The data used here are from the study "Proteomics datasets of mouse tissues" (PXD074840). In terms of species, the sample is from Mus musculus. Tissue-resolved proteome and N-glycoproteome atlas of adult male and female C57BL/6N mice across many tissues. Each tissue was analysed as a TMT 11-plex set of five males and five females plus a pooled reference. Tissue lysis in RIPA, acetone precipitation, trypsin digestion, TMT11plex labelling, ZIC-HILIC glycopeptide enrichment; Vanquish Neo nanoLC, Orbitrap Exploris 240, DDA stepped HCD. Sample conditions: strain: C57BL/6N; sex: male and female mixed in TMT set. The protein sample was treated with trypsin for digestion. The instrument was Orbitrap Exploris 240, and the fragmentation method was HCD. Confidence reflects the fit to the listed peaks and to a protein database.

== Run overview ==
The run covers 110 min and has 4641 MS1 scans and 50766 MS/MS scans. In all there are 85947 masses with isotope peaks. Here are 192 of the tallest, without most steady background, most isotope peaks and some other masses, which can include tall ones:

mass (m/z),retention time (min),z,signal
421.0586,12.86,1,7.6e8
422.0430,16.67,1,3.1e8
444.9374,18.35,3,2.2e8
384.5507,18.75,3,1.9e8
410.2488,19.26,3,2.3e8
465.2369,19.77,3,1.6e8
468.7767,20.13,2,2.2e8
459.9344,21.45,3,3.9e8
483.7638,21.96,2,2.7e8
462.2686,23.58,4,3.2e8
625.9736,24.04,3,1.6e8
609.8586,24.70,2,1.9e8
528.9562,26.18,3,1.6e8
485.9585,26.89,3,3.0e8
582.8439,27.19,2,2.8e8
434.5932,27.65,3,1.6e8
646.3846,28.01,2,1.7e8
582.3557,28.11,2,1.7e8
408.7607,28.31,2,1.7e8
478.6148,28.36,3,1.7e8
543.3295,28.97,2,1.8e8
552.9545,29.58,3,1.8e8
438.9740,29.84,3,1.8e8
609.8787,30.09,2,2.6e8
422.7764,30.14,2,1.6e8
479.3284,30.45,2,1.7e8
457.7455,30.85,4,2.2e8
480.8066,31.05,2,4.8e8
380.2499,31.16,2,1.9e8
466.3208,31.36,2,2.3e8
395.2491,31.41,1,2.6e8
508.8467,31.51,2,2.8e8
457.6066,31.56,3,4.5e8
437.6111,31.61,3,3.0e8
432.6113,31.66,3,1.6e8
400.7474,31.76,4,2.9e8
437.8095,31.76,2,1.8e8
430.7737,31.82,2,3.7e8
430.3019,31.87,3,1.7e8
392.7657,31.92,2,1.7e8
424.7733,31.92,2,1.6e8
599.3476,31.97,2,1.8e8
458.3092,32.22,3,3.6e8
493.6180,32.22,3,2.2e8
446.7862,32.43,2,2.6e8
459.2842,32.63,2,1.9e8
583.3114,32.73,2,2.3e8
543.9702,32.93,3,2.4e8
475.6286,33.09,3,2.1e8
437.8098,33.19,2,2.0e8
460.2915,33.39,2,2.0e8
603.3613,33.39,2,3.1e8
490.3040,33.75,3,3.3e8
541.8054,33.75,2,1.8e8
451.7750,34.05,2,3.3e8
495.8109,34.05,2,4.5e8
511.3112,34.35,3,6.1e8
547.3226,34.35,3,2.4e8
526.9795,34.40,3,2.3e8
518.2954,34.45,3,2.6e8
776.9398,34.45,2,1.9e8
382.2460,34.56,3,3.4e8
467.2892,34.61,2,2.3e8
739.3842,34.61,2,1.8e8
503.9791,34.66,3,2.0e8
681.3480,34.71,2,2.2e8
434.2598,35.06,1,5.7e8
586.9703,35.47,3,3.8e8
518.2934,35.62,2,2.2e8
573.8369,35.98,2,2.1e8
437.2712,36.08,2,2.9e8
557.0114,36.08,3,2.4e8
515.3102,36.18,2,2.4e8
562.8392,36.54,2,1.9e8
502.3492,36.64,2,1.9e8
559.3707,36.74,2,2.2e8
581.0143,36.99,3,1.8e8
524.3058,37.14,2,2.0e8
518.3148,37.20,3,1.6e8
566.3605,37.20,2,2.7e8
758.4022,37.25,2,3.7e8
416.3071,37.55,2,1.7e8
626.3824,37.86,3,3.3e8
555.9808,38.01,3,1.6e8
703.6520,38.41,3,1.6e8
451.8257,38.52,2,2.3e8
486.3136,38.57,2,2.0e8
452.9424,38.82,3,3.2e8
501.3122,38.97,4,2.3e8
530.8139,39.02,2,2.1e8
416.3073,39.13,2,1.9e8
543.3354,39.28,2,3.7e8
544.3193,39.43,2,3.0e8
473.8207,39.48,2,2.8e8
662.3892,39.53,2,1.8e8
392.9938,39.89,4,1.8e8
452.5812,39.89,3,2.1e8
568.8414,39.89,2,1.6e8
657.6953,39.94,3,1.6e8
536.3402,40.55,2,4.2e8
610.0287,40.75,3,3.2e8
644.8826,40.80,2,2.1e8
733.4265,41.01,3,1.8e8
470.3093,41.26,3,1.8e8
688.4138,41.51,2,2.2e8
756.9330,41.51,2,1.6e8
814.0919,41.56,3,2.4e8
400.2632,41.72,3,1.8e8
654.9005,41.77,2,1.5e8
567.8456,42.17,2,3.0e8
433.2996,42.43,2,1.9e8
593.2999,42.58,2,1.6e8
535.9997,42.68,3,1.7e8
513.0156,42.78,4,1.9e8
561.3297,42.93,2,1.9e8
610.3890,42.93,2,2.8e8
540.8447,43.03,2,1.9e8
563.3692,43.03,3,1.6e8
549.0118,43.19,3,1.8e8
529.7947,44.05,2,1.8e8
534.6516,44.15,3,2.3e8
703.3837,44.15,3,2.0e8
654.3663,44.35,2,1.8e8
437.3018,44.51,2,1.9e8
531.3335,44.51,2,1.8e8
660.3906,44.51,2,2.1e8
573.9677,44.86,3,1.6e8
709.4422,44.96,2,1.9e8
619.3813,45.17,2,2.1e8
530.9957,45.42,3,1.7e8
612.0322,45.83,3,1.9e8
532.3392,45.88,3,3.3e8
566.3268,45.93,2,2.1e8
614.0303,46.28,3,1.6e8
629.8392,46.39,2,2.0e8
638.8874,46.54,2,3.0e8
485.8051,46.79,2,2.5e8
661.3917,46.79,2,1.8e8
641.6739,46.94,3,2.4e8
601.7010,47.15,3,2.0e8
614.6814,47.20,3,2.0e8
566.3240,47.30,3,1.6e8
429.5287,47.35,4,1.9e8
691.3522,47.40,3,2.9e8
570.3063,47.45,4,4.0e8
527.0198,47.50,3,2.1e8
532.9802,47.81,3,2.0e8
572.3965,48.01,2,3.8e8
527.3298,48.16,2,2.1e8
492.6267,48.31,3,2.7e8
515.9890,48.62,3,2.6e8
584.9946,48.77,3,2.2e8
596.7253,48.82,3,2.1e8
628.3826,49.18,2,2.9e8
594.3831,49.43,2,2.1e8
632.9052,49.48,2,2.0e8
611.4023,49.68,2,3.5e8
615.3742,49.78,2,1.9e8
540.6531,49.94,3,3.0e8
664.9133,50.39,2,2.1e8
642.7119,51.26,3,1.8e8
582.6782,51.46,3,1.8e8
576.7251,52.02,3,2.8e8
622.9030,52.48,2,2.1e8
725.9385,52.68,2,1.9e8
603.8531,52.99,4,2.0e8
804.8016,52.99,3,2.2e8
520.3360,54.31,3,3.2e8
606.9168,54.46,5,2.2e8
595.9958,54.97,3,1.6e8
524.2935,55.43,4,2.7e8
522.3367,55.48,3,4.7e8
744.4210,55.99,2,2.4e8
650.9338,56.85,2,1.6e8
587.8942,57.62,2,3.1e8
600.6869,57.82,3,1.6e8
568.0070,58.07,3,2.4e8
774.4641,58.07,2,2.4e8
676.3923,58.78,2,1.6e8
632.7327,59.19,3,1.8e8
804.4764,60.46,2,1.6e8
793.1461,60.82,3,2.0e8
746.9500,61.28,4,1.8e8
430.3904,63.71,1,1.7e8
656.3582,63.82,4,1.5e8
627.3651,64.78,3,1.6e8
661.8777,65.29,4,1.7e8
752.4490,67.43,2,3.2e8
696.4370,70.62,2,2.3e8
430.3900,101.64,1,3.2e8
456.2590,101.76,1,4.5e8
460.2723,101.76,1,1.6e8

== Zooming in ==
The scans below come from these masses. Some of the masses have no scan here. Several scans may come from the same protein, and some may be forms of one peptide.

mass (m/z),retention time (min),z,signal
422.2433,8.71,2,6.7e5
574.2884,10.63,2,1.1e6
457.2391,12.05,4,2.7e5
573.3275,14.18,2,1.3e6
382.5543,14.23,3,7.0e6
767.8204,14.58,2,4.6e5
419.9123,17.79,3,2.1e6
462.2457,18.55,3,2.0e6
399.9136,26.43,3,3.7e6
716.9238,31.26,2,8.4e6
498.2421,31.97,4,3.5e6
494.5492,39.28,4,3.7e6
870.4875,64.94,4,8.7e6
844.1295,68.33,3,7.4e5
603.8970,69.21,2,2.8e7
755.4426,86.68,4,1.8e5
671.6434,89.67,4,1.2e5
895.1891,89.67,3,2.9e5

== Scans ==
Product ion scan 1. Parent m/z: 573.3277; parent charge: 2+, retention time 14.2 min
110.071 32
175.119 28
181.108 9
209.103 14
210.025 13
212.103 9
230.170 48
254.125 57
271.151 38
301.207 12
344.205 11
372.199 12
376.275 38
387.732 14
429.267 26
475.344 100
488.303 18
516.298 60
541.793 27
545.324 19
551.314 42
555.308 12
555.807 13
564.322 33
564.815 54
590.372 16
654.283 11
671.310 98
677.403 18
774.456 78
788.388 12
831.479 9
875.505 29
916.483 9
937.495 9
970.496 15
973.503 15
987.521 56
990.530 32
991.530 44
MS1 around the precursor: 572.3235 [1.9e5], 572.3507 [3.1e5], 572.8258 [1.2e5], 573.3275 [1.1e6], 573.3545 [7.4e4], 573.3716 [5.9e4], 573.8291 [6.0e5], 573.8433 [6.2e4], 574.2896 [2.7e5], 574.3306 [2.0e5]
Peak assignments: cleaved tag = 230.170, b2-NH3+ = 254.125, b2+ = 271.151, a3+ = 344.205, b3+ = 372.199, y1+ = 376.275, y5++ = 387.732, y2+ = 475.344, p-H2O++ = 564.322, p-NH3++ = 564.815, y3+ = 590.372, b6-NH3+ = 654.283, b6+ = 671.310, y4+ = 677.403, y5+ = 774.456, y6+ = 875.505
Best candidate: NRTPSDVK[+229.1629] - 99%
Protein: Acidic leucine-rich nuclear phosphoprotein 32 family member A (Anp32a, O35381) (or a close relative)

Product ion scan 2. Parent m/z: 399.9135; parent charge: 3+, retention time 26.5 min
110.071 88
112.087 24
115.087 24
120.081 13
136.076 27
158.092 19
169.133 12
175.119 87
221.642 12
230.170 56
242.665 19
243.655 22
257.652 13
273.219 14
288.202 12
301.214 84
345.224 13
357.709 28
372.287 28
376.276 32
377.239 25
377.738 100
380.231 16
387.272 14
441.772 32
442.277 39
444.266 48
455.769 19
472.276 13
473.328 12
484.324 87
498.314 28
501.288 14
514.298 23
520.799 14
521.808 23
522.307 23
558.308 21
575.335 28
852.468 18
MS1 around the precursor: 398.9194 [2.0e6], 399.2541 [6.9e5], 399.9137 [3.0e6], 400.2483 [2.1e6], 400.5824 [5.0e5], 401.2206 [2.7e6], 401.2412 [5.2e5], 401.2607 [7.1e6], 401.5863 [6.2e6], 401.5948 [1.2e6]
Peak assignments: immonium R-NH3 = 112.087, y1-NH3+ = 158.092, y1+ = 175.119, cleaved tag = 230.170, y4++ = 242.665, y2+ = 288.202, b5++ = 357.709, y7++ = 377.738, y3+ = 387.272, b2+ = 444.266, b7++ = 455.769, y4+ = 484.324, b3+ = 501.288, b4+ = 558.308, y8-NH3+ = 852.468
Best candidate: [+229.1629]-VDGGRPVLR - 99%
Protein: Basement membrane-specific heparan sulfate proteoglycan core protein (Hspg2, Q05793)

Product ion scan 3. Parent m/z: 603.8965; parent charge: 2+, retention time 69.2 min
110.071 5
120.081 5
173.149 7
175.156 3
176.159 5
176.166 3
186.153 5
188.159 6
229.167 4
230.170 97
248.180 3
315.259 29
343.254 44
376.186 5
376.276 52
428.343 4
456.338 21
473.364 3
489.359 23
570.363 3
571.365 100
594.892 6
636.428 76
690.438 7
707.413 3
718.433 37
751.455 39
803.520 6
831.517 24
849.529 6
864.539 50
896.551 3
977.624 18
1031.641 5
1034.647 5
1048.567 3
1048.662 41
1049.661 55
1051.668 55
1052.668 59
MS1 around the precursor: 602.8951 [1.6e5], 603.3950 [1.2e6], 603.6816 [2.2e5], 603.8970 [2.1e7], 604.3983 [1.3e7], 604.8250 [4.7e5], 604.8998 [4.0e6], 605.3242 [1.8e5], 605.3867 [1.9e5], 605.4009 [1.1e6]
Peak assignments: -
Best candidate: unknown

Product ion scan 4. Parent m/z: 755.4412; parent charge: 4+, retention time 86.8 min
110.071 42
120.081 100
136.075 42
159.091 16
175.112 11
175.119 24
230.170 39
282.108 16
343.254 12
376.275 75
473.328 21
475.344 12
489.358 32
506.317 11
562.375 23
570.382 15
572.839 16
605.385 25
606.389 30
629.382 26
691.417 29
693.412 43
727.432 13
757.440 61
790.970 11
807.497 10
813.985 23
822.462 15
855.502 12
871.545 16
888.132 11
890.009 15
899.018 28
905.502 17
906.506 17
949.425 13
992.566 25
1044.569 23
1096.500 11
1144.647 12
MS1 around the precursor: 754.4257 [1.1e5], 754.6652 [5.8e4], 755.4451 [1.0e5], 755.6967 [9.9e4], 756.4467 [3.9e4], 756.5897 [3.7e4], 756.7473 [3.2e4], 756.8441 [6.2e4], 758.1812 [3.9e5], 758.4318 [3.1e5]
Peak assignments: cleaved tag = 230.170, y1+ = 376.275, y2+ = 475.344, y3+ = 562.375, b6++ = 572.839, b7++ = 629.382, y4+ = 691.417, b8++ = 693.412, b9++ = 757.440, b10++ = 813.985, y5+ = 822.462, b11-H2O++ = 855.502, b12-H2O++ = 899.018, y7+ = 992.566, y17-NH3++ = 1044.569
Best candidate: [+229.1629]-QK[+229.1629]AQETLQQLTSVLGLMESVK[+229.1629] - 99%
Protein: Perilipin-3 (Plin3, Q9DBG5)

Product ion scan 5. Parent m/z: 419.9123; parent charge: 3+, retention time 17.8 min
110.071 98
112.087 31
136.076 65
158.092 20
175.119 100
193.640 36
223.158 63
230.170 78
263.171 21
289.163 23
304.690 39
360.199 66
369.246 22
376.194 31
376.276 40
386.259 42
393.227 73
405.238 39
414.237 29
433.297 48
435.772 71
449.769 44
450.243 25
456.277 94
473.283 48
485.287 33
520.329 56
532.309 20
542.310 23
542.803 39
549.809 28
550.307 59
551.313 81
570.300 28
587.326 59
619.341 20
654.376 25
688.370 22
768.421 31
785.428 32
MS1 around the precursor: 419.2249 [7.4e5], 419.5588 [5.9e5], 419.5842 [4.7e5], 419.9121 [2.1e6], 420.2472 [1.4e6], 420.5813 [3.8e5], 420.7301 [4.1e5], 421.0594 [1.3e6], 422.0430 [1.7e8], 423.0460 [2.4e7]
Peak assignments: immonium R-NH3 = 112.087, y1-NH3+ = 158.092, y1+ = 175.119, b1++ = 193.640, cleaved tag = 230.170, y2+ = 289.163, y3+ = 360.199, b5++ = 393.227, p-NH3+++ = 414.237, b6++ = 449.769, b2-NH3+ = 456.277, y4+ = 473.283, b7++ = 485.287, b8++ = 542.310, y5-NH3+ = 570.300, y5+ = 587.326, b4-NH3+ = 654.376, y6+ = 688.370, b5-NH3+ = 768.421, y7+ = 785.428
Best candidate: [+229.1629]-RSPTNLANR - 99%
Protein: Basement membrane-specific heparan sulfate proteoglycan core protein (Hspg2, Q05793)

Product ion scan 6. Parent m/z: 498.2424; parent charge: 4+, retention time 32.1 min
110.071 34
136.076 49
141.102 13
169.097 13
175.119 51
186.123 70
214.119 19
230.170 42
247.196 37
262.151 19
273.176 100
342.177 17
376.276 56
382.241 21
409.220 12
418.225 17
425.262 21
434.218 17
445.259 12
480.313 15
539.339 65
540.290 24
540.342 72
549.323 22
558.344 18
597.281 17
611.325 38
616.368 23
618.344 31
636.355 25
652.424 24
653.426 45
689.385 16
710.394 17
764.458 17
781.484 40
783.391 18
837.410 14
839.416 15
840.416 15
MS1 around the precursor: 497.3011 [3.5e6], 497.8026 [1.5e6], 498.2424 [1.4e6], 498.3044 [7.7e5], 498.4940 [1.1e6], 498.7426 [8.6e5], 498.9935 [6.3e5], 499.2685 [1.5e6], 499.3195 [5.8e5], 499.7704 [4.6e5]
Peak assignments: immonium H = 110.071, immonium Y = 136.076, y1+ = 175.119, cleaved tag = 230.170, b5-H2O++ = 409.220, b5++ = 418.225, y3+ = 434.218, b2+ = 480.313, y4+ = 597.281
Best candidate: [+229.1629]-LHHMSVADSGEYVC[+57.0215]R - 90%
Protein: Basement membrane-specific heparan sulfate proteoglycan core protein (Hspg2, Q05793)
Probable co-eluting peptide: [+229.1629]-YVGSM[+15.9949]VADIHR, 3+, precursor 498.26. Ions: y3+ = 425.262, y4+ = 540.290, b3+ = 549.323, y5+ = 611.325, b4+ = 636.355, y6+ = 710.394, b5+ = 783.391

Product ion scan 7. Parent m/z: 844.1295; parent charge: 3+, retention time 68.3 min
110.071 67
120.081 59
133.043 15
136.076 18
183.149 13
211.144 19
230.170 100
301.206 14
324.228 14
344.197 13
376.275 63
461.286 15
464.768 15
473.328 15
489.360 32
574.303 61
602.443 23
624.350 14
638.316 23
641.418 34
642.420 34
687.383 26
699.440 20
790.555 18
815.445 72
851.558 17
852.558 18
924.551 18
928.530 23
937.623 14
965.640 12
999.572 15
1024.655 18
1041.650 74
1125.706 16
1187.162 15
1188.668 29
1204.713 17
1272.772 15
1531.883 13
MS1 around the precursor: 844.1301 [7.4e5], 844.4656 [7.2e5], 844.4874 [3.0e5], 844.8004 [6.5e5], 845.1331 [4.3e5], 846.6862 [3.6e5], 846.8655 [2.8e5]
Peak assignments: -
Best candidate: unassigned

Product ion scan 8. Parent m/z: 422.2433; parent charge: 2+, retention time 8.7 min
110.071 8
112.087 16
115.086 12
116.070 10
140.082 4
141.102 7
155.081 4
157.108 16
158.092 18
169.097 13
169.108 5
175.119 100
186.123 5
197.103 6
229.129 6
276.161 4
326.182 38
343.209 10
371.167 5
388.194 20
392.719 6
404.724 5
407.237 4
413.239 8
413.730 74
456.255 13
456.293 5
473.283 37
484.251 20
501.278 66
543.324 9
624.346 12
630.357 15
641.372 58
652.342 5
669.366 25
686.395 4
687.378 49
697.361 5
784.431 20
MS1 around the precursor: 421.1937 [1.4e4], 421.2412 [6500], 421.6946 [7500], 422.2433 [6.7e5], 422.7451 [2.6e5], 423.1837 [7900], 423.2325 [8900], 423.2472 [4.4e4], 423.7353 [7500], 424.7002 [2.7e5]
Peak assignments: immonium R-NH3 = 112.087, internal-PA-CO = 141.102, y1-H2O+ = 157.108, y1-NH3+ = 158.092, internal-PA = 169.097, y1+ = 175.119, b2-NH3+ = 197.103, y2-NH3+ = 229.129, y3-NH3+ = 326.182, y3+ = 343.209, b4-NH3+ = 371.167, b4+ = 388.194, p-H2O++ = 413.239, p-NH3++ = 413.730, y4+ = 456.293, a5+ = 473.283, b5-NH3+ = 484.251, b5+ = 501.278, y5+ = 543.324, y6+ = 630.357, a7+ = 641.372, b7-NH3+ = 652.342, b7+ = 669.366, y7+ = 687.378
Best candidate: RGSSLPAR - 99%
Protein: Basement membrane-specific heparan sulfate proteoglycan core protein (Hspg2, Q05793)

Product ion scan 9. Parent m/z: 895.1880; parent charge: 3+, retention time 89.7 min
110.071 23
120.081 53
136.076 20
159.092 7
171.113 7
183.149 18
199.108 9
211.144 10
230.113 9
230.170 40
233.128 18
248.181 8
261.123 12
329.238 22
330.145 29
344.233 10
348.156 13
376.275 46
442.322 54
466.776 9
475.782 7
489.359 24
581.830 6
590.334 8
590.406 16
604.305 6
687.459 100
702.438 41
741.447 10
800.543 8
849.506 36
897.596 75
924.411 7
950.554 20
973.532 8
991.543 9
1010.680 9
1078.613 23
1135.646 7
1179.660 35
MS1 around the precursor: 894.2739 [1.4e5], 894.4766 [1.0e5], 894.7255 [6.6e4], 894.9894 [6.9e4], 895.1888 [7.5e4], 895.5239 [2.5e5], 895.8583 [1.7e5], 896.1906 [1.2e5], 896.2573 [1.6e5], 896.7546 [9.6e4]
Peak assignments: immonium F = 120.081, immonium Y = 136.076, internal-TP-CO = 171.113, internal-IP-CO = 183.149, internal-TP = 199.108, internal-IP = 211.144, internal-TQ = 230.113, cleaved tag = 230.170, internal-PY-CO = 233.128, internal-PY = 261.123, b1+ = 329.238, internal-PYS-H2O = 330.145, y4++ = 344.233, internal-PYS = 348.156, y1+ = 376.275, b2+ = 442.322, y2+ = 489.359, y3+ = 590.406, y4+ = 687.459, b4+ = 702.438, y5+ = 800.543, b5+ = 849.506, y6+ = 897.596, b6+ = 950.554, y7+ = 1010.680, b7+ = 1078.613, b8+ = 1179.660
Best candidate: [+229.1629]-VIPYFTQTPYSFLPLPTIK[+229.1629] - 99%
Protein: Basement membrane-specific heparan sulfate proteoglycan core protein (Hspg2, Q05793)

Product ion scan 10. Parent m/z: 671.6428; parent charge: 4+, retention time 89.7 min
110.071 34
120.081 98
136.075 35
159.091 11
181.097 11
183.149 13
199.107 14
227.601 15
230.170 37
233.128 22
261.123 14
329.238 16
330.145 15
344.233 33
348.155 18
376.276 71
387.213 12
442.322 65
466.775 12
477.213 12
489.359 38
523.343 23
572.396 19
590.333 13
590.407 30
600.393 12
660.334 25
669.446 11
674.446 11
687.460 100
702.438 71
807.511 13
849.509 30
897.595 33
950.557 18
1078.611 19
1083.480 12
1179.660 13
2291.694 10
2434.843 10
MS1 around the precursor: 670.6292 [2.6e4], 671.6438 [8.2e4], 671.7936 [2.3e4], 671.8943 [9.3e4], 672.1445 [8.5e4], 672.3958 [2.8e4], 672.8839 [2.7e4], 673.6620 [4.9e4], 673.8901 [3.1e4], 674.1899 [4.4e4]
Same neutral mass as scan 9, in a different charge state and at about the same time. The peaks in common include that scan's b7+, b8+, y1+, y2+, y3+, y4+, y4++ and y6+.
Peak assignments: immonium F = 120.081, immonium Y = 136.075, internal-TP-H2O = 181.097, internal-TP = 199.107, cleaved tag = 230.170, internal-PY-CO = 233.128, internal-PY = 261.123, b1+ = 329.238, internal-PYS-H2O = 330.145, y4++ = 344.233, internal-PYS = 348.155, y1+ = 376.276, b2+ = 442.322, y2+ = 489.359, y3-H2O+ = 572.396, y3+ = 590.407, y4-H2O+ = 669.446, a4+ = 674.446, y4+ = 687.460, b4+ = 702.438, b5+ = 849.509, y6+ = 897.595, b6+ = 950.557, b7+ = 1078.611, b8+ = 1179.660
Best candidate: [+229.1629]-VIPYFTQTPYSFLPLPTIK[+229.1629] - 99%
Protein: Basement membrane-specific heparan sulfate proteoglycan core protein (Hspg2, Q05793)

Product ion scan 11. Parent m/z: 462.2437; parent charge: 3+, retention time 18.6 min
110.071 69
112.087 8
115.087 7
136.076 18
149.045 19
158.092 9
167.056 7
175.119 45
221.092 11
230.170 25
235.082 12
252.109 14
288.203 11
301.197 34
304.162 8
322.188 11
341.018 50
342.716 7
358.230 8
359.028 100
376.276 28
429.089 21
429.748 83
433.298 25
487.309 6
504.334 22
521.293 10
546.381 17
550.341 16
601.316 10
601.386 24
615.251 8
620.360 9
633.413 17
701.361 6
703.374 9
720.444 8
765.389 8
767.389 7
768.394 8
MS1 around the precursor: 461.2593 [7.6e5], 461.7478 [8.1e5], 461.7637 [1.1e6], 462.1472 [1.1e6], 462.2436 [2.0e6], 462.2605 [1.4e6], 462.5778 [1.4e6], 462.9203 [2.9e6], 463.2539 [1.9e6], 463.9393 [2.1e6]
Peak assignments: immonium H = 110.071, immonium Y = 136.076, cleaved tag = 230.170, b2-NH3+ = 235.082, b2+ = 252.109, y1+ = 376.276, y2+ = 433.298, y3+ = 546.381, b5+ = 615.251, y4+ = 633.413
Best candidate: NHAYEHSLGK[+229.1629] - 99%
Protein: Perilipin-3 (Plin3, Q9DBG5)

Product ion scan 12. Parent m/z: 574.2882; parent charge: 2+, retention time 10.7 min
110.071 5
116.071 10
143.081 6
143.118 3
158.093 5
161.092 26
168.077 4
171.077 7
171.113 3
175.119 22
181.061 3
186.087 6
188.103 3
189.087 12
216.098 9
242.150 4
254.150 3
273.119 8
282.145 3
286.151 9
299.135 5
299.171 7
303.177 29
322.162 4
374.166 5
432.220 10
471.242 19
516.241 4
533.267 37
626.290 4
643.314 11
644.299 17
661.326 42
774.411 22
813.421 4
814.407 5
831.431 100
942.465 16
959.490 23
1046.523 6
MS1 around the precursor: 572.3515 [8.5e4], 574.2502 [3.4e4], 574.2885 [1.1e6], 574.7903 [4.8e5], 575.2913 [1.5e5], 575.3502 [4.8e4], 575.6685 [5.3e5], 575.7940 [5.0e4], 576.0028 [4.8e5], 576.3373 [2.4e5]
Peak assignments: -
Best candidate: no confident match

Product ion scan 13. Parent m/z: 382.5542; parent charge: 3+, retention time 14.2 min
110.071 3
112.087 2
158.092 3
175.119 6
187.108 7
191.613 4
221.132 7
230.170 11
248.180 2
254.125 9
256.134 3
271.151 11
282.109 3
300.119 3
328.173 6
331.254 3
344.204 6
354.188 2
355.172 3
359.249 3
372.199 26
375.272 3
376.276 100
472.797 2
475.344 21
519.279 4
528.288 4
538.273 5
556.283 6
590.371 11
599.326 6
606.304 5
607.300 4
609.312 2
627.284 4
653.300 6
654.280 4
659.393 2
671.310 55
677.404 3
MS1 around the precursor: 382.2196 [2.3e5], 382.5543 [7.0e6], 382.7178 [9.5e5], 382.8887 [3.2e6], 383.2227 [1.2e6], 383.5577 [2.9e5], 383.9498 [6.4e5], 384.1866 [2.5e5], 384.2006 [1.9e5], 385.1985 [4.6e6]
The same neutral mass as scan 1, at another charge and at about the same time. Shared peaks include that scan's b2+, b3+, b6+, y1+, y2+, y3+ and y4+.
Peak assignments: immonium R-NH3 = 112.087, cleaved tag = 230.170, b2-NH3+ = 254.125, b2+ = 271.151, internal-PSD-H2O = 282.109, internal-PSD = 300.119, a3+ = 344.204, b3-H2O+ = 354.188, b3-NH3+ = 355.172, y1-NH3+ = 359.249, b3+ = 372.199, y1+ = 376.276, y2+ = 475.344, a5+ = 528.288, b5-H2O+ = 538.273, b5+ = 556.283, y3+ = 590.371, b6-H2O+ = 653.300, b6-NH3+ = 654.280, y4-H2O+ = 659.393, b6+ = 671.310, y4+ = 677.404
Best candidate: NRTPSDVK[+229.1629] - 99%
Protein: Acidic leucine-rich nuclear phosphoprotein 32 family member A (Anp32a, O35381) (or a close relative)

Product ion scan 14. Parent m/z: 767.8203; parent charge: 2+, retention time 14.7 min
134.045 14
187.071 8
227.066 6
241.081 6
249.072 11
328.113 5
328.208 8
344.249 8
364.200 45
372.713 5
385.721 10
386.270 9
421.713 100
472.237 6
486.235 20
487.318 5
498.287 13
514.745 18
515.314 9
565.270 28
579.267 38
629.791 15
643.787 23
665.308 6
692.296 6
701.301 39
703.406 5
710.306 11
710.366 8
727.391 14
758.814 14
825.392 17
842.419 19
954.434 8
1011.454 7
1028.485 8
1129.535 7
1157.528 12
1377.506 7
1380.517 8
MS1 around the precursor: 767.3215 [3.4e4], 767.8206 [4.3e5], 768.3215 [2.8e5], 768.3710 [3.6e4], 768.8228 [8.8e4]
Peak assignments: y1+ = 134.045, internal-EG = 187.071, y2+ = 249.072, internal-PDD = 328.113, b1+ = 386.270, b5++ = 421.713, b6++ = 486.235, a2+ = 487.318, b2-NH3+ = 498.287, b7++ = 514.745, b2+ = 515.314, b8++ = 579.267, b9++ = 643.787, b10-H2O++ = 692.296, b10++ = 701.301, b4-NH3+ = 710.366, b4+ = 727.391, p-H2O++ = 758.814, b5-NH3+ = 825.392, b5+ = 842.419, b6-NH3+ = 954.434, b7-NH3+ = 1011.454, b7+ = 1028.485, a8+ = 1129.535, b8+ = 1157.528
Best candidate: [+229.1629]-REPDDEGEEDD - 99%
Protein: Acidic leucine-rich nuclear phosphoprotein 32 family member A (Anp32a, O35381)

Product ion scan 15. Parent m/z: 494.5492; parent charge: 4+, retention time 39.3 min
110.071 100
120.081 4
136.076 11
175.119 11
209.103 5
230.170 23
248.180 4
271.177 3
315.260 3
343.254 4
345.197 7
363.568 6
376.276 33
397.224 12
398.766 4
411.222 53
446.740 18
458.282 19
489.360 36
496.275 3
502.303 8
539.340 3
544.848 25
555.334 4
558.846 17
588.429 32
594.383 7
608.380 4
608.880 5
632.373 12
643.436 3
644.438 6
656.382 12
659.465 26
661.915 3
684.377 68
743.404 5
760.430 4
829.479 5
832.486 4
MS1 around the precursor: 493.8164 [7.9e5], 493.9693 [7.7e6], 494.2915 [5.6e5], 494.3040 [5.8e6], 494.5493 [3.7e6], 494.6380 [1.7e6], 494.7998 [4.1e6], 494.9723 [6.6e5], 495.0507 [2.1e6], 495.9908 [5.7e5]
Peak assignments: immonium H = 110.071, y1+ = 175.119, cleaved tag = 230.170, y2-NH3+ = 271.177, b8++ = 502.303, b9++ = 558.846, b10++ = 608.380, b10++ 13C = 608.880, y6+ = 632.373, y7-NH3+ = 743.404, y7+ = 760.430
Best candidate: [+229.1629]-VGGHLRPGIVQSGSIIR - 90%
Protein: a variant or close relative of Basement membrane-specific heparan sulfate proteoglycan core protein (Hspg2, Q05793)
Probable co-eluting peptide: [+229.1629]-DLPEHAVLK[+229.1629], 3+, precursor 493.97. Ions: y1+ = 376.276, b2+ = 458.282, y2+ = 489.360, b3+ = 555.334, y3+ = 588.429, y4+ = 659.465, b4+ = 684.377

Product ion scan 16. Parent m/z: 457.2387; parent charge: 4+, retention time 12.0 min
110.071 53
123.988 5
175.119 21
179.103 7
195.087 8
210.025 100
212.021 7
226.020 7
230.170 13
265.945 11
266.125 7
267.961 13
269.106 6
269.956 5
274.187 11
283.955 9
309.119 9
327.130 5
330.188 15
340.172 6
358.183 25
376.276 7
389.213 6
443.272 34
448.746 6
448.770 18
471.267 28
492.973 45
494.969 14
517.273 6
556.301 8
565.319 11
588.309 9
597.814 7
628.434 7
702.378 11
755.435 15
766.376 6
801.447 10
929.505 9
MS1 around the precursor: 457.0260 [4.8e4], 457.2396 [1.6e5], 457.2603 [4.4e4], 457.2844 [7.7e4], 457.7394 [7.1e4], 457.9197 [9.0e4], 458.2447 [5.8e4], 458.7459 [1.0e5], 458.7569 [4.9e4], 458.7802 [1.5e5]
Peak assignments: immonium H = 110.071, y1+ = 175.119, internal-AGH = 266.125, a4+ = 330.188, b4-H2O+ = 340.172, b4+ = 358.183, a5+ = 443.272, b5+ = 471.267, y5-CH4SO+ = 565.319, y6-CH4SO+ = 702.378, y6+ = 766.376, y7-CH4SO+ = 801.447, y8-CH4SO+ = 929.505
Best candidate: RGGSLPAGHQVHGHM[+15.9949]LR - 50%; RGGSLPAGHQVH[+15.9949]GHMLR - 15%
The doubt is over which residue is modified.
Protein: Basement membrane-specific heparan sulfate proteoglycan core protein (Hspg2, Q05793), if the peptide is right

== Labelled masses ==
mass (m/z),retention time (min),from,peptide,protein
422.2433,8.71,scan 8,RGSSLPAR,Hspg2
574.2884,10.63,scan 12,unassigned,-
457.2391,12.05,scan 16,RGGSLPAGHQVHGHM[+15.9949]LR (only a guess),"Hspg2, if the peptide is right"
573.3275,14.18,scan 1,NRTPSDVK[+229.1629],Anp32a (or a close relative)
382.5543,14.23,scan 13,NRTPSDVK[+229.1629],Anp32a (or a close relative)
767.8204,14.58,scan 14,[+229.1629]-REPDDEGEEDD,Anp32a
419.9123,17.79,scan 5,[+229.1629]-RSPTNLANR,Hspg2
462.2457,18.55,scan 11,NHAYEHSLGK[+229.1629],Plin3
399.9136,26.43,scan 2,[+229.1629]-VDGGRPVLR,Hspg2
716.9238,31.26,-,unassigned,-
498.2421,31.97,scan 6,[+229.1629]-LHHMSVADSGEYVC[+57.0215]R,Hspg2
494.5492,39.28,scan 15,[+229.1629]-VGGHLRPGIVQSGSIIR,a variant or close relative of Hspg2
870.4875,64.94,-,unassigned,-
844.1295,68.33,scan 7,unassigned,-
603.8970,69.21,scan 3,unassigned,-
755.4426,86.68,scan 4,[+229.1629]-QK[+229.1629]AQETLQQLTSVLGLMESVK[+229.1629],Plin3
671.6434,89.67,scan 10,[+229.1629]-VIPYFTQTPYSFLPLPTIK[+229.1629],Hspg2
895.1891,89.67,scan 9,[+229.1629]-VIPYFTQTPYSFLPLPTIK[+229.1629],Hspg2

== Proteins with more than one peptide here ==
- Scans 1, 13 and 14: 2 peptides of Acidic leucine-rich nuclear phosphoprotein 32 family member A (Anp32a, O35381). These scans cover residues 13-20 and 237-247 of its 247 residues. 1 of the peptides could also come from a close relative.
- Scans 2, 5, 6, 8, 9, 10 and 15: 6 peptides of Basement membrane-specific heparan sulfate proteoglycan core protein (Hspg2, Q05793) or of its close relatives. Scan 16 may belong here too.
- Scans 4 and 11: 2 peptides of Perilipin-3 (Plin3, Q9DBG5). These scans cover residues 252-261 and 267-287 of its 437 residues.